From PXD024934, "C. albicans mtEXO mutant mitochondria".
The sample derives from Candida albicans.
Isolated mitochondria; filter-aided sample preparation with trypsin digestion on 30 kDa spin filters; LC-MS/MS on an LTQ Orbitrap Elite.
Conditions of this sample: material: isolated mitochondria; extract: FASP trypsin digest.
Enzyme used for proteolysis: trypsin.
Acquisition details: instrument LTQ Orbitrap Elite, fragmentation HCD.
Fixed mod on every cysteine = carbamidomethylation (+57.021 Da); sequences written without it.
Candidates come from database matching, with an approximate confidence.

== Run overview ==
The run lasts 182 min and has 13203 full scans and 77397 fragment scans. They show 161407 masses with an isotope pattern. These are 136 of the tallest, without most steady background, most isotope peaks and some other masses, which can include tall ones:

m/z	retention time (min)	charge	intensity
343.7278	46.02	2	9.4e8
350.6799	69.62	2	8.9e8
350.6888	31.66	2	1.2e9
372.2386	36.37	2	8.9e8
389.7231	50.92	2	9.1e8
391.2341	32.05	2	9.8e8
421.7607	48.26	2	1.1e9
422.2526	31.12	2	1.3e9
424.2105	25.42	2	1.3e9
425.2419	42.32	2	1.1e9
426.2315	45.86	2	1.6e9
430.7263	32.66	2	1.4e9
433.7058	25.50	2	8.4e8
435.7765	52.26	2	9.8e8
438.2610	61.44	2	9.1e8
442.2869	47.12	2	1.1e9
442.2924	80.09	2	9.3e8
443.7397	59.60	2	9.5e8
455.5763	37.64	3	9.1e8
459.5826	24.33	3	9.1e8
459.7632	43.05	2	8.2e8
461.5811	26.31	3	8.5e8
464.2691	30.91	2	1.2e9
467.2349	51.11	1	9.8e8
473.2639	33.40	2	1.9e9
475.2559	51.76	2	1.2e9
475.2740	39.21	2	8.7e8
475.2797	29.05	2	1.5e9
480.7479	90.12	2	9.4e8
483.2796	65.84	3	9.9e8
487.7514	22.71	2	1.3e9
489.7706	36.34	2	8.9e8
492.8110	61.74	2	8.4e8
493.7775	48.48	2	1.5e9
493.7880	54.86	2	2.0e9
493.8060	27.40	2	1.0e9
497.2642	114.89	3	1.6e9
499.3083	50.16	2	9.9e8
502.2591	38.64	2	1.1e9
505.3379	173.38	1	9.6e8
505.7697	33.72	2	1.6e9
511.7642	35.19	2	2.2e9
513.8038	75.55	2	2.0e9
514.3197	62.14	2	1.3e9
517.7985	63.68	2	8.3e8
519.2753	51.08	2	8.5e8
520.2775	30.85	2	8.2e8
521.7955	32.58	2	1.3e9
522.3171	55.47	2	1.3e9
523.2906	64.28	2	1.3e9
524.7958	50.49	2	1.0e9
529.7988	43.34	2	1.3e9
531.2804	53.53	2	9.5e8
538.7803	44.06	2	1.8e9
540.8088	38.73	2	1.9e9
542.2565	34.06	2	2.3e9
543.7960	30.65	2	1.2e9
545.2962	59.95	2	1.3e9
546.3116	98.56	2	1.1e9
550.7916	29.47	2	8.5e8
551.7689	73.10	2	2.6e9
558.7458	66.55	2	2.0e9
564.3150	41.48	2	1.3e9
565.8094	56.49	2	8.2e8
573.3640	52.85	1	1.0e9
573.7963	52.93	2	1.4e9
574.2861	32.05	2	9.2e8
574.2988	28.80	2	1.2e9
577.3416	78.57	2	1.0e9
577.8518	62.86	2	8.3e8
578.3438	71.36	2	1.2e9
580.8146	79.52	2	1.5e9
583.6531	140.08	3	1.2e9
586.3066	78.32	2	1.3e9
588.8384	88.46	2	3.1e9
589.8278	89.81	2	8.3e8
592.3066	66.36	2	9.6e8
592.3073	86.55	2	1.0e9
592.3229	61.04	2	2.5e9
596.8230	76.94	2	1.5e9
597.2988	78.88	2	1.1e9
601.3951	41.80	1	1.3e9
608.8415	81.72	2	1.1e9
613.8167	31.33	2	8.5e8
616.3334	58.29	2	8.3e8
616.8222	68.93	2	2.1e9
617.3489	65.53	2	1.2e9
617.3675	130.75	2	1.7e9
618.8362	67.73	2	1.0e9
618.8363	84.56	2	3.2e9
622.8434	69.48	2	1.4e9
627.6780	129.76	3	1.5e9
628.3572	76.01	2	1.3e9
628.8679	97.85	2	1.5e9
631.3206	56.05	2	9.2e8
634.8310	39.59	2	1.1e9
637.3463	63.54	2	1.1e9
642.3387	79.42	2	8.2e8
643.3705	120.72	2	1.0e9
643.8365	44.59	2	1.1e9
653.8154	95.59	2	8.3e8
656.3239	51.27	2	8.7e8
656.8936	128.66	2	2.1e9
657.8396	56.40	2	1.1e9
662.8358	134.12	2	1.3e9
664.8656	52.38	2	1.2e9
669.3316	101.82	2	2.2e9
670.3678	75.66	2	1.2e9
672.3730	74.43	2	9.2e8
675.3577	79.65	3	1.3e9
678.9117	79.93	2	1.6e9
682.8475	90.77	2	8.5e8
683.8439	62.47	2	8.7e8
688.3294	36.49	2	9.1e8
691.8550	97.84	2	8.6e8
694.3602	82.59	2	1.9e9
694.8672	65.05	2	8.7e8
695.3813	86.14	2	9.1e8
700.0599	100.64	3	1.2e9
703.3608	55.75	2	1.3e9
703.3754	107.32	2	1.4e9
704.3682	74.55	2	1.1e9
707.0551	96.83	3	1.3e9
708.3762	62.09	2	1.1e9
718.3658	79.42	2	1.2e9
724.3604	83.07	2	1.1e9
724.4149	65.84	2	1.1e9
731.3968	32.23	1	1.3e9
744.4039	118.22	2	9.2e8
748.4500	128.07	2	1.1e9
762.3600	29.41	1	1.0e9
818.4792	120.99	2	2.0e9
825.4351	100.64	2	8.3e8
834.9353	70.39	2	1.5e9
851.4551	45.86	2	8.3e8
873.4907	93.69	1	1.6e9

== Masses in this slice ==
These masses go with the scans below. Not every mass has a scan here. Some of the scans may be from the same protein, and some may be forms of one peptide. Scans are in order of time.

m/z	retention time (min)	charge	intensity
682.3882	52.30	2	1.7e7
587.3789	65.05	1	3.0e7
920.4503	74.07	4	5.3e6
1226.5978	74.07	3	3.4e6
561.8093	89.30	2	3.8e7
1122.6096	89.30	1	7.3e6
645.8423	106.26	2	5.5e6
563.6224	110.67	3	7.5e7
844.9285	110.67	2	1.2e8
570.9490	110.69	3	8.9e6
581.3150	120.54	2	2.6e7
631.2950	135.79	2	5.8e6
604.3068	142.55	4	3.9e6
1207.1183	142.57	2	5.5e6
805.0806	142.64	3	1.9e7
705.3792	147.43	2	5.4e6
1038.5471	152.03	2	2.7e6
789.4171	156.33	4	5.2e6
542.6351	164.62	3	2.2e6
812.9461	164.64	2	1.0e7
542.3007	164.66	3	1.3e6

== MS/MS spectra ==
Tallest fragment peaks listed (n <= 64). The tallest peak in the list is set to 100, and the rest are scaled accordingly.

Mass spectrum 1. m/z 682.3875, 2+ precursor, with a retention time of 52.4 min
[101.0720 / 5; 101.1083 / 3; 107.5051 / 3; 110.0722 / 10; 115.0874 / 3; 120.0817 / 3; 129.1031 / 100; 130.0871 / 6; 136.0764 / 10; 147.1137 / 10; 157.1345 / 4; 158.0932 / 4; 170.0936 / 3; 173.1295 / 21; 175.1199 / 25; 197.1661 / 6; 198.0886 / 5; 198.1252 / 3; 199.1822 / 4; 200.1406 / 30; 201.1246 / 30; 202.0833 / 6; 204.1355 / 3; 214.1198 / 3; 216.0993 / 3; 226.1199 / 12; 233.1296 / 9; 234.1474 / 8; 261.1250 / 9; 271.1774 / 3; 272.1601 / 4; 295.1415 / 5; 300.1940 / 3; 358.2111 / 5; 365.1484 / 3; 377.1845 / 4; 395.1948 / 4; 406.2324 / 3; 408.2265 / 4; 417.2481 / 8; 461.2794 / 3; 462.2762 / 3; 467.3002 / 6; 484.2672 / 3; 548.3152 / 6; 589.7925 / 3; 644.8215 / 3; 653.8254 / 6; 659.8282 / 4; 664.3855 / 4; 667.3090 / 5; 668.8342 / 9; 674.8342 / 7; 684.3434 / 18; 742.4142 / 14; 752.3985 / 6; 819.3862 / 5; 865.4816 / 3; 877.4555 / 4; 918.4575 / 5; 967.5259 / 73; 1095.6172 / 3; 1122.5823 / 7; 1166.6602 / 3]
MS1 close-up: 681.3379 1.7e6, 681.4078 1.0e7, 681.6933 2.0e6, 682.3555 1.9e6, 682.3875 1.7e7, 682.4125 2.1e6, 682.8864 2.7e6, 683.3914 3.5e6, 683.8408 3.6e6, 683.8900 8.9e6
Marked peaks:
- y1, 147.1137
- y2, 234.1474
- y4, 461.2794
- y6, 752.3985
- y7, 865.4816
- y9, 1122.5823
- y1-H2O, 129.1031
- y1-NH3, 130.0871
- a1, 101.1083
- Q immonium, 101.0720
- Y immonium, 136.0764
Candidate sequences:
* KIEQIYQNLSK | 90%

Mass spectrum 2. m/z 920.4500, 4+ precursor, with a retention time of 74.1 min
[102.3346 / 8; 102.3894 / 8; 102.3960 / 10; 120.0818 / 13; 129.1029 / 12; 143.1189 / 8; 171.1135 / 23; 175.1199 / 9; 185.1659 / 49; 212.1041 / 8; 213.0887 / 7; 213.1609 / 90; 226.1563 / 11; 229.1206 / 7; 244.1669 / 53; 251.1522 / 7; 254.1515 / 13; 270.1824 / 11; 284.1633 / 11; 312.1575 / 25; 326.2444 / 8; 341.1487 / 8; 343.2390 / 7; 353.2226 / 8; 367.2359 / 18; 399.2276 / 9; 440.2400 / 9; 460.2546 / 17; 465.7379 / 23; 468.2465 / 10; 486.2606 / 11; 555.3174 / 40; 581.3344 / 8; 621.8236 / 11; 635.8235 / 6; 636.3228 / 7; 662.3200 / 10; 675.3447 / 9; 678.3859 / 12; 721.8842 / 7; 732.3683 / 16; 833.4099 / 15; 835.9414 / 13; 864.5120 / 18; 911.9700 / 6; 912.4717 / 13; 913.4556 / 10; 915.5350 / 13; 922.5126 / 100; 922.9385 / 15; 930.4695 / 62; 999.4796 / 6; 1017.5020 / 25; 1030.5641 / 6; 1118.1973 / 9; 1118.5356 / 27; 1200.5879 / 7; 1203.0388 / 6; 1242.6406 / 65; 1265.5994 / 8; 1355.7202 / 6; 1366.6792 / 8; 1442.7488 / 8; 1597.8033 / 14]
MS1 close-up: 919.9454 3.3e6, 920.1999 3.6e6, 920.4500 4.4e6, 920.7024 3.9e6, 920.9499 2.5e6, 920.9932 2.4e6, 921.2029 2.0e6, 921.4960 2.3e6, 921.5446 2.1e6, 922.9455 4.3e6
Marked peaks:
- y1, 175.1199
- y4, 460.2546
- y6, 675.3447
- y7, 732.3683
- y8, 833.4099
- y9, 930.4695
- y9 2+, 465.7379
- y10, 1017.5020
- y13, 1366.6792
- b2, 213.1609
- b3, 326.2444
- a2, 185.1659
- internal-PNE, 341.1487
- F immonium, 120.0818
Candidate sequences:
* VLIPNENENENDKNDKETITTFTSPTGSQPTSR at M+2 | 60%
* VLIPNEN(+0.98)ENENDKNDKETITTFTSPTGSQPTSR at M+1 | 5%
* VLIPNENEN(+0.98)ENDKNDKETITTFTSPTGSQPTSR at M+1 | 5%
* VLIPN(+0.98)ENENENDKNDKETITTFTSPTGSQPTSR at M+1 | 5%
The 1 Da shift has two readings: isotope or deamidation.

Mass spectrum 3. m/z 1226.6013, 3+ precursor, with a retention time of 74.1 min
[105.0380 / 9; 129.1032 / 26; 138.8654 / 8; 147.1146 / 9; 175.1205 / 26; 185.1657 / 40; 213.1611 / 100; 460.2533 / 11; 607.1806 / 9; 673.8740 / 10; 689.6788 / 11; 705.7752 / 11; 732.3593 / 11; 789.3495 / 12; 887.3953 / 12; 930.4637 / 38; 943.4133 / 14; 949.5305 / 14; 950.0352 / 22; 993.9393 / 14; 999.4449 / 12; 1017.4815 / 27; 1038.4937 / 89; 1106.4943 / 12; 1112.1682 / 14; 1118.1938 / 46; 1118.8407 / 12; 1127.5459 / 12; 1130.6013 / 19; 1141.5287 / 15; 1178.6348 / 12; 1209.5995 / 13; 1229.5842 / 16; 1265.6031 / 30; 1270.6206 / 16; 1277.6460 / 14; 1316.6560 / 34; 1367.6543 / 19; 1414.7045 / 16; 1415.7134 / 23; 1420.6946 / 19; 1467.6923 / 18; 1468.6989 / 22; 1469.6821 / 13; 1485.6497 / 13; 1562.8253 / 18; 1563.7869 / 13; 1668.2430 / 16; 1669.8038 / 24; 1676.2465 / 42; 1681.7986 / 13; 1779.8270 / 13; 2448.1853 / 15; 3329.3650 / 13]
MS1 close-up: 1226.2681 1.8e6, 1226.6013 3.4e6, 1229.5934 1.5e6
Marked peaks:
- y1, 175.1205
- y4, 460.2533
- y7, 732.3593
- y9, 930.4637
- y10, 1017.4815
- y12, 1265.6031
- y14, 1467.6923
- y16, 1681.7986
- y30 2+, 1676.2465
- b2, 213.1611
- y15-NH3, 1563.7869
- a2, 185.1657
- y14 isotope, 1468.6989
Candidate sequences:
* VLIPNENENENDKNDKETITTFTSPTGSQPTSR at M+1 | 90%

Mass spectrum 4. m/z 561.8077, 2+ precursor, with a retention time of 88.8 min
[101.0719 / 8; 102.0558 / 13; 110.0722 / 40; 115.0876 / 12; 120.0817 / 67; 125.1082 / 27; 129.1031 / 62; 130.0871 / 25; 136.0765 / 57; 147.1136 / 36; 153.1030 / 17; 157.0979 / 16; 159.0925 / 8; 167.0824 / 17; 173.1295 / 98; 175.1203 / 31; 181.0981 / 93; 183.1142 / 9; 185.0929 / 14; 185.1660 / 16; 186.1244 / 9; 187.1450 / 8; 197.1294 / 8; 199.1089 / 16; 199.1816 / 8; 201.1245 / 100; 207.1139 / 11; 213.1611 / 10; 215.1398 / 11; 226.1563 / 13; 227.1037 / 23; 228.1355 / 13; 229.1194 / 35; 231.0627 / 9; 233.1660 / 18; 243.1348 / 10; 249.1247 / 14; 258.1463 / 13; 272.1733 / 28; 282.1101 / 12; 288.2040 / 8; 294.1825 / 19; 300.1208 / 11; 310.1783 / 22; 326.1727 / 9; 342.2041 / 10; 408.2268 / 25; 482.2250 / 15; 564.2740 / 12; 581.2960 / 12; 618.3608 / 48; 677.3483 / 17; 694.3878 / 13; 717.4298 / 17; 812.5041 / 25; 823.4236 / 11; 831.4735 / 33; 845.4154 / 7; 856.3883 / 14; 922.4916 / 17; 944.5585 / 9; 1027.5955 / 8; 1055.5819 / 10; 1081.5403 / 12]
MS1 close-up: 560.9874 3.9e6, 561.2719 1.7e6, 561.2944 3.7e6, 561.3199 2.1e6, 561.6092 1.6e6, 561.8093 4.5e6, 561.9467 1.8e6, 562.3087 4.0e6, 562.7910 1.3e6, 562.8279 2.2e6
Marked peaks:
- y1, 147.1136
- y2, 310.1783
- y4, 482.2250
- y5, 581.2960
- y7, 823.4236
- y8, 922.4916
- b2, 201.1245
- y1-H2O, 129.1031
- y1-NH3, 130.0871
- y5-NH3, 564.2740
- y6-NH3, 677.3483
- b2-H2O, 183.1142
- a2, 173.1295
- internal-IVE, 342.2041
- E immonium, 102.0558
- Y immonium, 136.0765
Candidate sequences:
* SIVELVGDYK | 99%

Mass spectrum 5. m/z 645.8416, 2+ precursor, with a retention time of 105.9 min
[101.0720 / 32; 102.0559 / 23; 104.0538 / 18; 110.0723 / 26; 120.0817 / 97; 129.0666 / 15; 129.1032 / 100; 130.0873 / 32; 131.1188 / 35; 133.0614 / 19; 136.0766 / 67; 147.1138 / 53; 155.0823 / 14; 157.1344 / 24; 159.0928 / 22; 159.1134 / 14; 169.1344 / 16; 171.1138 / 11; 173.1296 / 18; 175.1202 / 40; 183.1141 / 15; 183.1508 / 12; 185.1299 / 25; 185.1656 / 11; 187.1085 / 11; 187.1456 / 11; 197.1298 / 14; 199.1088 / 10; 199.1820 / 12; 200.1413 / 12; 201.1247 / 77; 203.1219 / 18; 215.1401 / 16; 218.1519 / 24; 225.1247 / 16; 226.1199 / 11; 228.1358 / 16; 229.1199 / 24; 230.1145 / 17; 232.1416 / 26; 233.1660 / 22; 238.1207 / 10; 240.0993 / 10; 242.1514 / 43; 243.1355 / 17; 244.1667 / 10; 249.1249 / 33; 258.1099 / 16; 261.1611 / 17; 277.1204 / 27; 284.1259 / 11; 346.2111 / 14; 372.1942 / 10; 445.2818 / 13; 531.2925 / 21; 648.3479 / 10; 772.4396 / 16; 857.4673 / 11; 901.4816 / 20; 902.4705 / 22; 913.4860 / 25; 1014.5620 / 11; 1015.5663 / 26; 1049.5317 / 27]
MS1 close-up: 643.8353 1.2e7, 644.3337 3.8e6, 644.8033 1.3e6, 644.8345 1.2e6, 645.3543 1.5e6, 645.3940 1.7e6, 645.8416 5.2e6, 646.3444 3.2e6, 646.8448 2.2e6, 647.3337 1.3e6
Marked peaks:
- y1, 175.1202
- y2, 232.1416
- y5, 531.2925
- y7, 772.4396
- y8, 901.4816
- y9, 1014.5620
- b2, 277.1204
- b3-H2O, 372.1942
- a1, 102.0559
- a2, 249.1249
- Q immonium, 101.0720
- F immonium, 120.0817
Candidate sequences:
* EFLEQIALDGR | 90%
Likely also present: IQFGGDEVVQAK, charge 2, m/z 645.84; its peaks: y1 147.1138, y2 218.1519, b2 242.1514, y3 346.2111, y4 445.2818, y9 902.4705, y10 1049.5317

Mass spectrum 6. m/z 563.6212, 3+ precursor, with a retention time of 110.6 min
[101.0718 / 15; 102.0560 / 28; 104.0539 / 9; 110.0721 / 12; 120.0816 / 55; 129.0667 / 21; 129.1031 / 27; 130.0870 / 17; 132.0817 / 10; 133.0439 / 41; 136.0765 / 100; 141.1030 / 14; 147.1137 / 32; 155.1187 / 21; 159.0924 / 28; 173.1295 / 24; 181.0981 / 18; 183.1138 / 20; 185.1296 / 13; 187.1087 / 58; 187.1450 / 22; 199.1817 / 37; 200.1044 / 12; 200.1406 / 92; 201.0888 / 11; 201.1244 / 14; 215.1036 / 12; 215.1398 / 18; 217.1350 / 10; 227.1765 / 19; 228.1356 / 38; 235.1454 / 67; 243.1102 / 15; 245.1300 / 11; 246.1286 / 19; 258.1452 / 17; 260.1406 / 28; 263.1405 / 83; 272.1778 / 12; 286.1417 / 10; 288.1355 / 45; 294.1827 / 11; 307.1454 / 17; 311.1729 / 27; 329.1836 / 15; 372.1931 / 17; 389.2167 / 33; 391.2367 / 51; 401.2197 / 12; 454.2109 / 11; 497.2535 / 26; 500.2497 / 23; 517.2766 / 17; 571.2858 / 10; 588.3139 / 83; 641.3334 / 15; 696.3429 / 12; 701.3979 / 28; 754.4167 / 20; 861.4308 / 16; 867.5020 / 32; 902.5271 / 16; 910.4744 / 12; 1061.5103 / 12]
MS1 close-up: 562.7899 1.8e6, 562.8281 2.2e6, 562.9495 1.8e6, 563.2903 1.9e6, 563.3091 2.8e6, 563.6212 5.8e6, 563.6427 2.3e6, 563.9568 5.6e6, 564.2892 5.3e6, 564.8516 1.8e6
Marked peaks:
- y1, 147.1137
- y3, 389.2167
- y4, 517.2766
- y5, 588.3139
- y6, 701.3979
- y7, 861.4308
- y9, 1061.5103
- b2, 228.1356
- b3, 329.1836
- y1-H2O, 129.1031
- y1-NH3, 130.0870
- y2-NH3, 258.1452
- y3-NH3, 372.1931
- y4-NH3, 500.2497
- y5-NH3, 571.2858
- b3-H2O, 311.1729
- b4-H2O, 497.2535
- a2, 200.1406
- internal-ITW, 401.2197
- Q immonium, 101.0718
- E immonium, 102.0560
- C(cam) immonium, 133.0439
- W immonium, 159.0924
Candidate sequences:
* NITWIAECIAQNQK | 99%

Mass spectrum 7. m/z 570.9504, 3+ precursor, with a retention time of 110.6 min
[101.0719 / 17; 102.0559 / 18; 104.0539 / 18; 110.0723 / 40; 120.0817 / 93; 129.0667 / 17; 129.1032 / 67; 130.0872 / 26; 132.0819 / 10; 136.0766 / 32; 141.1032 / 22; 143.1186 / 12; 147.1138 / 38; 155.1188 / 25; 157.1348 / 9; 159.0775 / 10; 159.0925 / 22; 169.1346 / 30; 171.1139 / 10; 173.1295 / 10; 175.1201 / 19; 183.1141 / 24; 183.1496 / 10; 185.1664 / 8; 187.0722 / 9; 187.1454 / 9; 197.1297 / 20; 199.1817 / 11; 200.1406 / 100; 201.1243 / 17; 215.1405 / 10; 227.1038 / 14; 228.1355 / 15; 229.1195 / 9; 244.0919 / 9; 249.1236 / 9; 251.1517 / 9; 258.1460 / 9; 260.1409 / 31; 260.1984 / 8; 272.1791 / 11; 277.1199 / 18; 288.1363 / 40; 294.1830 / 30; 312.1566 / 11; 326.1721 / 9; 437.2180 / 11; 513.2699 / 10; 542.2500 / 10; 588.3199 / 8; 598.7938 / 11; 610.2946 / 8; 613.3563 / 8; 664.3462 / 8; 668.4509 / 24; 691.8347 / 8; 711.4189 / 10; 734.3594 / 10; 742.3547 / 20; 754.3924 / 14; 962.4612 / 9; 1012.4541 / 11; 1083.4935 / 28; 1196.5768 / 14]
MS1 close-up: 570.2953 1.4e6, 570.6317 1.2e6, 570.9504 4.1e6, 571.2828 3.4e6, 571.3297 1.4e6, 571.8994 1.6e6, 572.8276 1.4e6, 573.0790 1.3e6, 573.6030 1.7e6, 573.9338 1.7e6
Against scan 6, the neutral mass is about 21.99 Da heavier. The peaks in common include scan 6's b2 and y1. Shifted by that mass: that scan's y9 to 1083.4935.
Marked peaks:
- y1, 147.1138
- y8, 1012.4541
- y9, 1083.4935
- y9 2+, 542.2500
- y10, 1196.5768
- y10 2+, 598.7938
- y11 2+, 691.8347
- y12 2+, 742.3547
- b2, 228.1355
- y1-H2O, 129.1032
- y1-NH3, 130.0872
- y2-NH3, 258.1460
- b3-NH3, 312.1566
- a2, 200.1406
- Q immonium, 101.0719
- W immonium, 159.0925
Candidate sequences:
* NITWIAECIAQNQK, carrying a sodium ion in place of a proton (+21.982 Da) at an undetermined site | 90%

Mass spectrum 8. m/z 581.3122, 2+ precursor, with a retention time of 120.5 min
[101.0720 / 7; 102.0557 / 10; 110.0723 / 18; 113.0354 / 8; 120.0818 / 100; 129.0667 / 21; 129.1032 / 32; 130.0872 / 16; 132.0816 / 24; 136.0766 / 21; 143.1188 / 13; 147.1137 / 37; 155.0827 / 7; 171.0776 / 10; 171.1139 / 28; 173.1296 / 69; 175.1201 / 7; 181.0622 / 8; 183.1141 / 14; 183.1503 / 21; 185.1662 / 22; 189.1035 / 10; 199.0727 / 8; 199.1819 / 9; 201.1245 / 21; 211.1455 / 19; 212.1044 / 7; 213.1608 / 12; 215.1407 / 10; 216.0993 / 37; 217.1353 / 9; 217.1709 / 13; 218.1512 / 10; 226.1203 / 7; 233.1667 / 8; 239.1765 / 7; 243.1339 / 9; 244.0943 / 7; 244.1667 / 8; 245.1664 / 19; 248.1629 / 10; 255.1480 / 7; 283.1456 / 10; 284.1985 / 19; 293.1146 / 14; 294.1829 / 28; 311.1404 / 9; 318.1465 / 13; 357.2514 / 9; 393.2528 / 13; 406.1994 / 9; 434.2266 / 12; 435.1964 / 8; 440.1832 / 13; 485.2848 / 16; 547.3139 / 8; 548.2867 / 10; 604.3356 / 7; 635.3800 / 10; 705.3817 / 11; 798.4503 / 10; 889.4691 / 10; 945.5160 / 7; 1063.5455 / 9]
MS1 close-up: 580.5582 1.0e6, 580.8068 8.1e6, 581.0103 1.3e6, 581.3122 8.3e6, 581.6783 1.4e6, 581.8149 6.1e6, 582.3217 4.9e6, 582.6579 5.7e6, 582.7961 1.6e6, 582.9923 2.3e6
Marked peaks:
- y1, 147.1137
- y2, 294.1829
- y3, 393.2528
- y5, 635.3800
- y6, 798.4503
- y7, 945.5160
- b2, 216.0993
- y1-H2O, 129.1032
- y1-NH3, 130.0872
- b2-NH3, 199.0727
- internal-YEI, 406.1994
- internal-FYE, 440.1832
- E immonium, 102.0557
- F immonium, 120.0818
- Y immonium, 136.0766
Candidate sequences:
* TNFYEIVFK at M+1 | 90%

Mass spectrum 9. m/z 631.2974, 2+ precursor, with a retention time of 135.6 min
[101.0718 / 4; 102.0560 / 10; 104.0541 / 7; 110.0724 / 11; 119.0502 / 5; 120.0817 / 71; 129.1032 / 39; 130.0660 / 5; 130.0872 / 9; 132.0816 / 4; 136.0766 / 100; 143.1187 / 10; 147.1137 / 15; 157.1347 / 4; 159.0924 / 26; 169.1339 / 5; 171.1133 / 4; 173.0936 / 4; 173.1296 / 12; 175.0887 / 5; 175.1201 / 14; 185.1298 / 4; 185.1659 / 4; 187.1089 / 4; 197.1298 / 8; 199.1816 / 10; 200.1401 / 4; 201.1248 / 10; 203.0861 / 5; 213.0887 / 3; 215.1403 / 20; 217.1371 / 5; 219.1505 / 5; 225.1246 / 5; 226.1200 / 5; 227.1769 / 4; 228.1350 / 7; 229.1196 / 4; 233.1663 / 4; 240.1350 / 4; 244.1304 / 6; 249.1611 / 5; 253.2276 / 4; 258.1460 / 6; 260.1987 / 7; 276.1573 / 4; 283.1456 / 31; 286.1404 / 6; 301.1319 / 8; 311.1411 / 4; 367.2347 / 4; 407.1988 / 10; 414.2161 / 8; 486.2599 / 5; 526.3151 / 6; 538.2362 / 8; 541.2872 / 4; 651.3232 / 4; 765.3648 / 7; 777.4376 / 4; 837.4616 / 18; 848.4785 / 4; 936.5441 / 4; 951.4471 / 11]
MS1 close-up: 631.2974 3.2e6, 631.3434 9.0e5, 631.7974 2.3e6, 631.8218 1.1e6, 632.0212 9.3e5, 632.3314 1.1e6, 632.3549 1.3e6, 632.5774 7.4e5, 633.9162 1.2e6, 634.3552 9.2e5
Marked peaks:
- y1, 147.1137
- y2, 276.1573
- y3, 407.1988
- y4, 538.2362
- y5, 651.3232
- y6, 765.3648
- y7, 951.4471
- b2, 311.1411
- y1-H2O, 129.1032
- y1-NH3, 130.0872
- y2-H2O, 258.1460
- a2, 283.1456
- internal-NL-CO, 200.1401
- internal-NL, 228.1350
- internal-WN, 301.1319
- internal-WNL, 414.2161
- E immonium, 102.0560
- M immonium, 104.0541
- F immonium, 120.0817
- Y immonium, 136.0766
- W immonium, 159.0924
Candidate sequences:
* YFWNLMMEK | 99%

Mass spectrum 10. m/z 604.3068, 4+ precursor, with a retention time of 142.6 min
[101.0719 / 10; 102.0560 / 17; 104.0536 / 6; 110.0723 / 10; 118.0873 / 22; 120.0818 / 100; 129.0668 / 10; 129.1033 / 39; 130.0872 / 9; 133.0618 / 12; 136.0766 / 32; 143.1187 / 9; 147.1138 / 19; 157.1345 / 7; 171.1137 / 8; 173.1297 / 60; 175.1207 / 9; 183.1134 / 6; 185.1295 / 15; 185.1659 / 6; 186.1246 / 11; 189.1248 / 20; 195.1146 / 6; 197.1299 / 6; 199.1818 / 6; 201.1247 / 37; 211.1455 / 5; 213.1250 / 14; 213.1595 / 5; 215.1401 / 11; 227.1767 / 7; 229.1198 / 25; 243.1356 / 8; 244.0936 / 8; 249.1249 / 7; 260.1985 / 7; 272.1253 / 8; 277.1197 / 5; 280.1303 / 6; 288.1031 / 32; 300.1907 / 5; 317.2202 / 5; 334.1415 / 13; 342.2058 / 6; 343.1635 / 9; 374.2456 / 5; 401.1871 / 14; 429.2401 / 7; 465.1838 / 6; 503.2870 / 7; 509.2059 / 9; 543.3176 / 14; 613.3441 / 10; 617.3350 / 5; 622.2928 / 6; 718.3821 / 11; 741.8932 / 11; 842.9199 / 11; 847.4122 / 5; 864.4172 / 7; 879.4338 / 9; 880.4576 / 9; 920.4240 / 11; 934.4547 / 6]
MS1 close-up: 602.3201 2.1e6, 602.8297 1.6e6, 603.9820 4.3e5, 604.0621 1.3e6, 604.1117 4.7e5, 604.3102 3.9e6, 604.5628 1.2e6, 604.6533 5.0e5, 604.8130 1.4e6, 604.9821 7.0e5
Marked peaks:
- y1, 147.1138
- y2, 260.1985
- y3, 374.2456
- y4, 503.2870
- y5, 617.3350
- y6, 718.3821
- y7, 847.4122
- y8, 934.4547
- b2, 201.1247
- b3, 300.1907
- b4, 429.2401
- y1-H2O, 129.1033
- y1-NH3, 130.0872
- y4-H2O 2+, 243.1356
- b2-H2O, 183.1134
- a2, 173.1297
- internal-VGD, 272.1253
- internal-IVE, 342.2058
- E immonium, 102.0560
- F immonium, 120.0818
- Y immonium, 136.0766
Candidate sequences:
* SIVELVGDYKDIFSETNENLK at M+1 | 90%

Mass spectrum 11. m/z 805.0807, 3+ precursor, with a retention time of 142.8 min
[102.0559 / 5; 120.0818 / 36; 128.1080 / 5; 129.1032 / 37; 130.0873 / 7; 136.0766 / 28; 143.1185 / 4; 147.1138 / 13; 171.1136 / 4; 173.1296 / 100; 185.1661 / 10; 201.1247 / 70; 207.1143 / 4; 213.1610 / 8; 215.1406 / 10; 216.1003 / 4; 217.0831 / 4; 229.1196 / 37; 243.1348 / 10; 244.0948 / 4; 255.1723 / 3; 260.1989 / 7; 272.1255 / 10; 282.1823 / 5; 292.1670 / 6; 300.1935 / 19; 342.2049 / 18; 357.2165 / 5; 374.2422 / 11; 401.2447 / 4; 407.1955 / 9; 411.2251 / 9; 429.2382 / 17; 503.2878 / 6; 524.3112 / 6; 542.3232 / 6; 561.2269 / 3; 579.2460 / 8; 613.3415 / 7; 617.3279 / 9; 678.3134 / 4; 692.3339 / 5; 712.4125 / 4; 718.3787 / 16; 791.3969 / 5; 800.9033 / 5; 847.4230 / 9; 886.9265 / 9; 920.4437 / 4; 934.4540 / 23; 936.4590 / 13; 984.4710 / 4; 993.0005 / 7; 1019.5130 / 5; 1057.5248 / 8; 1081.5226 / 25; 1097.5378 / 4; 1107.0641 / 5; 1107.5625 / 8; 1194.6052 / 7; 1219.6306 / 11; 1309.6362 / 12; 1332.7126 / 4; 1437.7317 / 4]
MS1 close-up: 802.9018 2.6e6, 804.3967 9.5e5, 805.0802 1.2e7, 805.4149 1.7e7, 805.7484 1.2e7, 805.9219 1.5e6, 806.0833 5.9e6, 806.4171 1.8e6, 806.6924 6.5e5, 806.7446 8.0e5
Marked peaks:
- y1, 147.1138
- y2, 260.1989
- y3, 374.2422
- y4, 503.2878
- y5, 617.3279
- y6, 718.3787
- y7, 847.4230
- y8, 934.4540
- y9, 1081.5226
- y10, 1194.6052
- y11, 1309.6362
- y12, 1437.7317
- y13 2+, 800.9033
- y15 2+, 886.9265
- y16 2+, 936.4590
- y17 2+, 993.0005
- y18 2+, 1057.5248
- y19 2+, 1107.0641
- b2, 201.1247
- b3, 300.1935
- b4, 429.2382
- b5, 542.3232
- b11, 1219.6306
- b12, 1332.7126
- y1-H2O, 129.1032
- y1-NH3, 130.0873
- y3-NH3, 357.2165
- b3-H2O, 282.1823
- b4-H2O, 411.2251
- b5-H2O, 524.3112
- a2, 173.1296
- a4, 401.2447
- internal-IV-CO, 185.1661
- internal-IV, 213.1610
- internal-EL-CO, 215.1406
- internal-TN, 216.1003
- internal-SE, 217.0831
- internal-VE, 229.1196
- internal-EL, 243.1348
- internal-NE, 244.0948
- internal-VGD, 272.1255
- internal-YK, 292.1670
- internal-IVE, 342.2049
- internal-DYK, 407.1955
- E immonium, 102.0559
- F immonium, 120.0818
- Y immonium, 136.0766
- y19 2+ isotope, 1107.5625
Candidate sequences:
* SIVELVGDYKDIFSETNENLK | 99%

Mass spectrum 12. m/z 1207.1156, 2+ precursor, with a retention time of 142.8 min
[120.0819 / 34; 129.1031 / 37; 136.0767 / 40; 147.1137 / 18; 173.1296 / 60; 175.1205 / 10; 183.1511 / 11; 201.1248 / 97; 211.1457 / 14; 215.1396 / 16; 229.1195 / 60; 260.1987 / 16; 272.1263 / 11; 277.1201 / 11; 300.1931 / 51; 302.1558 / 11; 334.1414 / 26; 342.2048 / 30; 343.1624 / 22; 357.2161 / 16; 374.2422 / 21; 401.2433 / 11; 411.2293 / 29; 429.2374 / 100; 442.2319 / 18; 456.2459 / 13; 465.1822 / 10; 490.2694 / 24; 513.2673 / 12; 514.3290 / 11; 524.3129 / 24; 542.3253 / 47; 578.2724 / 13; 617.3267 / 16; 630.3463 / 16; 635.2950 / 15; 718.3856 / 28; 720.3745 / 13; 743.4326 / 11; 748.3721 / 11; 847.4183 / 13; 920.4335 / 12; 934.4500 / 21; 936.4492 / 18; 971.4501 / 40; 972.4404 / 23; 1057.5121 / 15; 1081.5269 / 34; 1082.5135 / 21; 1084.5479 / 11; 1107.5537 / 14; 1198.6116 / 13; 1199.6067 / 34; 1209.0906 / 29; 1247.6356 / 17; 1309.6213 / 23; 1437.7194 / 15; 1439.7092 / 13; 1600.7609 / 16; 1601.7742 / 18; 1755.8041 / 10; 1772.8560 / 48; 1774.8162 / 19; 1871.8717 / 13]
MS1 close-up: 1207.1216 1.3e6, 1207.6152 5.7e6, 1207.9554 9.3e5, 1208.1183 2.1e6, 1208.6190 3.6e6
The same neutral mass as scan 11, at another charge and at about the same time. The peaks in common include that scan's y6, y7, y8, y9, y11, y12, y16 2+ and y18 2+.
Marked peaks:
- y1, 147.1137
- y2, 260.1987
- y3, 374.2422
- y5, 617.3267
- y6, 718.3856
- y7, 847.4183
- y8, 934.4500
- y9, 1081.5269
- y11, 1309.6213
- y12, 1437.7194
- y13, 1600.7609
- y15, 1772.8560
- y16, 1871.8717
- y16 2+, 936.4492
- y18 2+, 1057.5121
- b2, 201.1248
- b3, 300.1931
- b4, 429.2374
- b5, 542.3253
- y1-H2O, 129.1031
- y3-NH3, 357.2161
- y15-NH3, 1755.8041
- b4-H2O, 411.2293
- b5-H2O, 524.3129
- a2, 173.1296
- a4, 401.2433
- a5, 514.3290
- precursor-NH3 2+, 1198.6116
- internal-VE, 229.1195
- internal-VGD, 272.1263
- internal-IVE, 342.2048
- F immonium, 120.0819
- Y immonium, 136.0767
- y13 isotope, 1601.7742
Candidate sequences:
* SIVELVGDYKDIFSETNENLK | 99%

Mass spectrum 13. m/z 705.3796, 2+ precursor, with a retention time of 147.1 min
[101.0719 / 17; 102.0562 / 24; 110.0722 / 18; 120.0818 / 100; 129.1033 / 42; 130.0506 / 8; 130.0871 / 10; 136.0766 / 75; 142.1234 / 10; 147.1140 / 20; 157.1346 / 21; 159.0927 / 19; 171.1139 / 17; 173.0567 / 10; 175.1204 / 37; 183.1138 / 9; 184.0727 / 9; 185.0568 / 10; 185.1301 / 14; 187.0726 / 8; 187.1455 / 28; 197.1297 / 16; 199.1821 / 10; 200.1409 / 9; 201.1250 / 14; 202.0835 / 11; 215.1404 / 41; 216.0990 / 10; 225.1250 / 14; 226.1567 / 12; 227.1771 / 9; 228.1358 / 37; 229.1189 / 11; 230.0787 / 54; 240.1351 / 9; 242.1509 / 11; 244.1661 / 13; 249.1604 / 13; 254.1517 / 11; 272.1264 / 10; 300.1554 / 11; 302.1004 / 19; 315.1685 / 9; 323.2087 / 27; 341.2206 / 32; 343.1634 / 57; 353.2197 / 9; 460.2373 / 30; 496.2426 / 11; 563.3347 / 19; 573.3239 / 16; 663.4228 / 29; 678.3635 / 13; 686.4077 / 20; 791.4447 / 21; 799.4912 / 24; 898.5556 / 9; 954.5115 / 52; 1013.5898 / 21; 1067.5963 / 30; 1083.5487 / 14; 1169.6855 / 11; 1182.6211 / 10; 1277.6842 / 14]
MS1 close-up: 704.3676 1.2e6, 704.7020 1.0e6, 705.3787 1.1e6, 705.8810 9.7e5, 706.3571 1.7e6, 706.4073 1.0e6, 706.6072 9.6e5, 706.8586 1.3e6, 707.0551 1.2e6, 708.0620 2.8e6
Marked peaks:
- y1, 175.1204
- y4, 563.3347
- y5, 678.3635
- y6, 791.4447
- y7, 954.5115
- y8, 1067.5963
- b2, 230.0787
- b3, 343.1634
- a2, 202.0835
- a3, 315.1685
- Q immonium, 101.0719
- F immonium, 120.0818
- Y immonium, 136.0766
Candidate sequences:
* NDLLYLDQFLR | 98%

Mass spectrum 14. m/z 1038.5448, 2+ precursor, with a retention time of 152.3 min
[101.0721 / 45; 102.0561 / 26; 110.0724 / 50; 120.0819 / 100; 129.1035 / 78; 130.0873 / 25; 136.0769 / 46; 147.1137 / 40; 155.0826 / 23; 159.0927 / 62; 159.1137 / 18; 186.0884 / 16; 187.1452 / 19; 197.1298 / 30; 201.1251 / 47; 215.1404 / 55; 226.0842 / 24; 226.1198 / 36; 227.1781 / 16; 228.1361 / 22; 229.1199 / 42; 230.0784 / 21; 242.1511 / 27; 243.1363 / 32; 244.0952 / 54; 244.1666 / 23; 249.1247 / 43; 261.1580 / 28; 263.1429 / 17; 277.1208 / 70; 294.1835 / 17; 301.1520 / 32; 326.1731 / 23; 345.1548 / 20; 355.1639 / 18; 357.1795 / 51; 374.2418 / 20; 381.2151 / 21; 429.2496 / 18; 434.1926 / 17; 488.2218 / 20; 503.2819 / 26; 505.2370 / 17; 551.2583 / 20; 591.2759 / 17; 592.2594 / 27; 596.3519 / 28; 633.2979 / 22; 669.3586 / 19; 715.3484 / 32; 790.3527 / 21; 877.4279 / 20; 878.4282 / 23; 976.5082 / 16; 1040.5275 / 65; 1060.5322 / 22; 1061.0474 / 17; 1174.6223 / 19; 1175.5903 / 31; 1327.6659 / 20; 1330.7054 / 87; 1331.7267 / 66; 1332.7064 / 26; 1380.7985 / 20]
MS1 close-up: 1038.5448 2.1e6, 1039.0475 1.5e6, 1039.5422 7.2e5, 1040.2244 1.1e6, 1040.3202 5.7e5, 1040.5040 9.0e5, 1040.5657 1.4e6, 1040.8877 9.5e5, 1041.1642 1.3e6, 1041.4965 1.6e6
Marked peaks:
- y1, 147.1137
- y2, 261.1580
- y3, 374.2418
- y4, 503.2819
- y11, 1330.7054
- b2, 277.1208
- b5, 633.2979
- y1-H2O, 129.1035
- y1-NH3, 130.0873
- a1, 102.0561
- a2, 249.1247
- internal-DLP, 326.1731
- internal-IQD, 357.1795
- internal-PQFDNI, 715.3484
- Q immonium, 101.0721
- F immonium, 120.0819
Candidate sequences:
* EFIQDLPQFDNIIELNK | 90%

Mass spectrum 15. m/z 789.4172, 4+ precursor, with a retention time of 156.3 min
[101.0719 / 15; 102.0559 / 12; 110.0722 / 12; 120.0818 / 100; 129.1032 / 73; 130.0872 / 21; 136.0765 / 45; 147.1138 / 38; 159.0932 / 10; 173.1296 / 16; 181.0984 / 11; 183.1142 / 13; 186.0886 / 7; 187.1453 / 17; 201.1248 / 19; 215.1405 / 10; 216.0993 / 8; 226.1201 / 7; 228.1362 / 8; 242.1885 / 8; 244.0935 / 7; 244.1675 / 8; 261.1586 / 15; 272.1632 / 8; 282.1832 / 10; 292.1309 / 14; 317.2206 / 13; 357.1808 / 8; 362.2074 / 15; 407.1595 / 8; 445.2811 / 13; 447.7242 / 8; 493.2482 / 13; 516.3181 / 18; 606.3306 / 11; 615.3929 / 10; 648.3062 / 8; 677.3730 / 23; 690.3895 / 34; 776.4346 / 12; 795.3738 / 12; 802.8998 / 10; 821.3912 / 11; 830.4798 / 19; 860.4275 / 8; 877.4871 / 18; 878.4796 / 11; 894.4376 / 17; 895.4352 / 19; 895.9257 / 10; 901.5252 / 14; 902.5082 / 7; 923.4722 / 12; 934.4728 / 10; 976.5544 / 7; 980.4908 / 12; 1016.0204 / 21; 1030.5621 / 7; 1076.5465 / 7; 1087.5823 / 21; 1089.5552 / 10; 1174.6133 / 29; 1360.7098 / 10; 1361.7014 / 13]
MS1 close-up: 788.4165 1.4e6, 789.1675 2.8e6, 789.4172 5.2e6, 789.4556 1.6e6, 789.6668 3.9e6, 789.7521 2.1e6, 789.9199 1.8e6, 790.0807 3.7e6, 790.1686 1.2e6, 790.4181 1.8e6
Marked peaks:
- y1, 147.1138
- y2, 261.1586
- y3, 362.2074
- y4, 493.2482
- y5, 606.3306
- y6, 677.3730
- y7, 776.4346
- y8, 877.4871
- y9, 976.5544
- b2, 242.1885
- b16 2+, 923.4722
- b17 2+, 980.4908
- b18 2+, 1016.0204
- b19 2+, 1089.5552
- y1-H2O, 129.1032
- y1-NH3, 130.0872
- internal-TVA, 272.1632
- internal-ENI, 357.1808
- Q immonium, 101.0719
- E immonium, 102.0559
- H immonium, 110.0722
- F immonium, 120.0818
Candidate sequences:
* IKPSNVDENIVHEQLENAFVTVALMTNK at M+1 | 90%

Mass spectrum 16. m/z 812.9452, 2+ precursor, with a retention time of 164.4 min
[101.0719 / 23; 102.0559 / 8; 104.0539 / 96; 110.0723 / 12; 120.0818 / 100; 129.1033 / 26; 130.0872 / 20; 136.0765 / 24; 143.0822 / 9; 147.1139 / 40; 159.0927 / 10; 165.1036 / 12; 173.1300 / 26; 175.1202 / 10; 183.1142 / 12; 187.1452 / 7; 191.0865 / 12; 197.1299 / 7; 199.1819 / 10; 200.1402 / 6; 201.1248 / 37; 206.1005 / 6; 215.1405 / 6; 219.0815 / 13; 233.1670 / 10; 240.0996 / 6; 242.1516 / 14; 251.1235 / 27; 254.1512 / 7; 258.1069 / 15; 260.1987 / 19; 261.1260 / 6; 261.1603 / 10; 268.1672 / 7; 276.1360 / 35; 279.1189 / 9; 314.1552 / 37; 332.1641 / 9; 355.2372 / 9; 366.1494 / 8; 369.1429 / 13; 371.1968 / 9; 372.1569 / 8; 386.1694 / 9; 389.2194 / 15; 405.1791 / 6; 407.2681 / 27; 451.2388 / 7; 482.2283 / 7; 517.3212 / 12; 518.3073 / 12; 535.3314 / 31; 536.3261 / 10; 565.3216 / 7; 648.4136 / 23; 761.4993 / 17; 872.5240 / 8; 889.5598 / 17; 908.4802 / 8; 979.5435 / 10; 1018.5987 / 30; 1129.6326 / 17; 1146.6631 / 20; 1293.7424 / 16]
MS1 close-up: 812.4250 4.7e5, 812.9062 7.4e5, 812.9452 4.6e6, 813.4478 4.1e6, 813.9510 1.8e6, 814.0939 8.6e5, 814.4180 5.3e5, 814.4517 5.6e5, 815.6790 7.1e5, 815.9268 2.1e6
Marked peaks:
- y1, 147.1139
- y2, 260.1987
- y3, 407.2681
- y4, 535.3314
- y5, 648.4136
- y6, 761.4993
- y7, 889.5598
- y8, 1018.5987
- y9, 1146.6631
- y10, 1293.7424
- b2, 201.1248
- b3, 332.1641
- y1-H2O, 129.1033
- y1-NH3, 130.0872
- y4-H2O, 517.3212
- y4-NH3, 518.3073
- y7-NH3, 872.5240
- y9-NH3, 1129.6326
- y9-NH3 2+, 565.3216
- b2-H2O, 183.1142
- b3-H2O, 314.1552
- a2, 173.1300
- internal-SM-CO, 191.0865
- internal-SM, 219.0815
- internal-FL-CO, 233.1670
- internal-QL, 242.1516
- internal-MF-CO, 251.1235
- internal-FL, 261.1603
- internal-FQ, 276.1360
- internal-MF, 279.1189
- internal-QLI, 355.2372
- internal-SMF, 366.1494
- internal-EQL, 371.1968
- internal-QEQ, 386.1694
- internal-IQF, 389.2194
- internal-FQE, 405.1791
- Q immonium, 101.0719
- E immonium, 102.0559
- M immonium, 104.0539
- F immonium, 120.0818
Candidate sequences:
* LSMFQEQLIQFLK | 99%

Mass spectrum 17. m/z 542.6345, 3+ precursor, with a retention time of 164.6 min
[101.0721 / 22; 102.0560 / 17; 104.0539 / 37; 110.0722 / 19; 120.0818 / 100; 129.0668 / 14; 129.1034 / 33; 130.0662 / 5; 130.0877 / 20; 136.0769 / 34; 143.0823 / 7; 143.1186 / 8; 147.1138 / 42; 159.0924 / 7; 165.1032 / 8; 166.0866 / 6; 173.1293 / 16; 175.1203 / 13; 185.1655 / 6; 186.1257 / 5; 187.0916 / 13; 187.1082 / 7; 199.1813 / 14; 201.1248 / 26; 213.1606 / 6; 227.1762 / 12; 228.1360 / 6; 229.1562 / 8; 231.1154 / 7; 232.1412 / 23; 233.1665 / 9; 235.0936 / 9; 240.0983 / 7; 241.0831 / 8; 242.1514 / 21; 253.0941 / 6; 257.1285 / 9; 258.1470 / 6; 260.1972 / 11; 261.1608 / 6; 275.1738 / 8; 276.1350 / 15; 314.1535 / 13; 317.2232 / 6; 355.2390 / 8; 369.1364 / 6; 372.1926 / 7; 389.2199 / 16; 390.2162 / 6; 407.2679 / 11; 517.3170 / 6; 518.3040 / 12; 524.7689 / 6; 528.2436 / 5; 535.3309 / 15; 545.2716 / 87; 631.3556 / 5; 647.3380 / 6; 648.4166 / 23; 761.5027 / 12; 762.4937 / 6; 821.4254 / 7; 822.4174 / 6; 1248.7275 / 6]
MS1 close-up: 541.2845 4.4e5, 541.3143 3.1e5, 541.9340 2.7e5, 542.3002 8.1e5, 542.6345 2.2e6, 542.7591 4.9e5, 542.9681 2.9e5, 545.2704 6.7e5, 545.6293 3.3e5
Marked peaks:
- y1, 147.1138
- y2, 260.1972
- y3, 407.2679
- y4, 535.3309
- y5, 648.4166
- y6, 761.5027
- b2, 201.1248
- y1-H2O, 129.1034
- y1-NH3, 130.0877
- y4-H2O, 517.3170
- y4-NH3, 518.3040
- b3-H2O, 314.1535
- a2, 173.1293
- internal-QLI, 355.2390
- internal-IQF, 389.2199
- Q immonium, 101.0721
- E immonium, 102.0560
- M immonium, 104.0539
- F immonium, 120.0818
Candidate sequences:
* LSMFQEQLIQFLK at M+1 | 99%

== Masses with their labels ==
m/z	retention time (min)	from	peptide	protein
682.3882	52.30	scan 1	KIEQIYQNLSK	Uncharacterized protein (A0A1D8PNM5)
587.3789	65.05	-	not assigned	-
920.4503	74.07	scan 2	VLIPNENENENDKNDKETITTFTSPTGSQPTSR at M+2 (uncertain)	Uncharacterized protein (A0A1D8PNM5), if the peptide is right
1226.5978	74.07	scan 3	VLIPNENENENDKNDKETITTFTSPTGSQPTSR at M+1	Uncharacterized protein (A0A1D8PNM5)
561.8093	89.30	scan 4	SIVELVGDYK	VMA6
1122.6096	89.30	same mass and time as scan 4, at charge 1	SIVELVGDYK	VMA6
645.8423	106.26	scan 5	EFLEQIALDGR	Uncharacterized protein (A0A1D8PNM5)
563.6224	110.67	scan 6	NITWIAECIAQNQK	VMA6
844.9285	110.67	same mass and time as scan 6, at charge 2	NITWIAECIAQNQK	VMA6
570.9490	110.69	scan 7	NITWIAECIAQNQK + a sodium ion in place of a proton (+21.982 Da) (site open)	VMA6
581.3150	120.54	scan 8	TNFYEIVFK at M+1	Uncharacterized protein (A0A1D8PNM5)
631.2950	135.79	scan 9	YFWNLMMEK	MSM1
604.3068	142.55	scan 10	SIVELVGDYKDIFSETNENLK at M+1	VMA6
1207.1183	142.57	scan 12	SIVELVGDYKDIFSETNENLK	VMA6
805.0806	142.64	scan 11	SIVELVGDYKDIFSETNENLK	VMA6
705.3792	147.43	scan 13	NDLLYLDQFLR	Uncharacterized protein (A0A1D8PNM5)
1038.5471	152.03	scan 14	EFIQDLPQFDNIIELNK	Uncharacterized protein (A0A1D8PNM5)
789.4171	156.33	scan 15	IKPSNVDENIVHEQLENAFVTVALMTNK at M+1	Uncharacterized protein (A0A1D8PNM5)
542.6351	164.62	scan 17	LSMFQEQLIQFLK at M+1	MSM1
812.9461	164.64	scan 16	LSMFQEQLIQFLK	MSM1
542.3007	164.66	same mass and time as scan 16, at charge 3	LSMFQEQLIQFLK	MSM1

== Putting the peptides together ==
- Scans 1, 3, 5, 8, 13, 14 and 15: 7 peptides of Uncharacterized protein (CAALFM_C503300CA, A0A1D8PNM5). These scans cover residues 199-237, 273-283, 304-314, 375-391, 521-553 and 556-564 of its 765 residues. Scan 2 may belong here too.
- Scans 4, 6, 7, 10, 11 and 12: 3 peptides of V-type proton ATPase subunit (VMA6, A0A1D8PKX3). These scans cover residues 265-285 and 325-338 of its 348 residues.
- Scans 9, 16 and 17: 2 peptides of Methionine--tRNA ligase, mitochondrial (MSM1, O74634). These scans cover residues 122-130 and 187-199 of its 577 residues.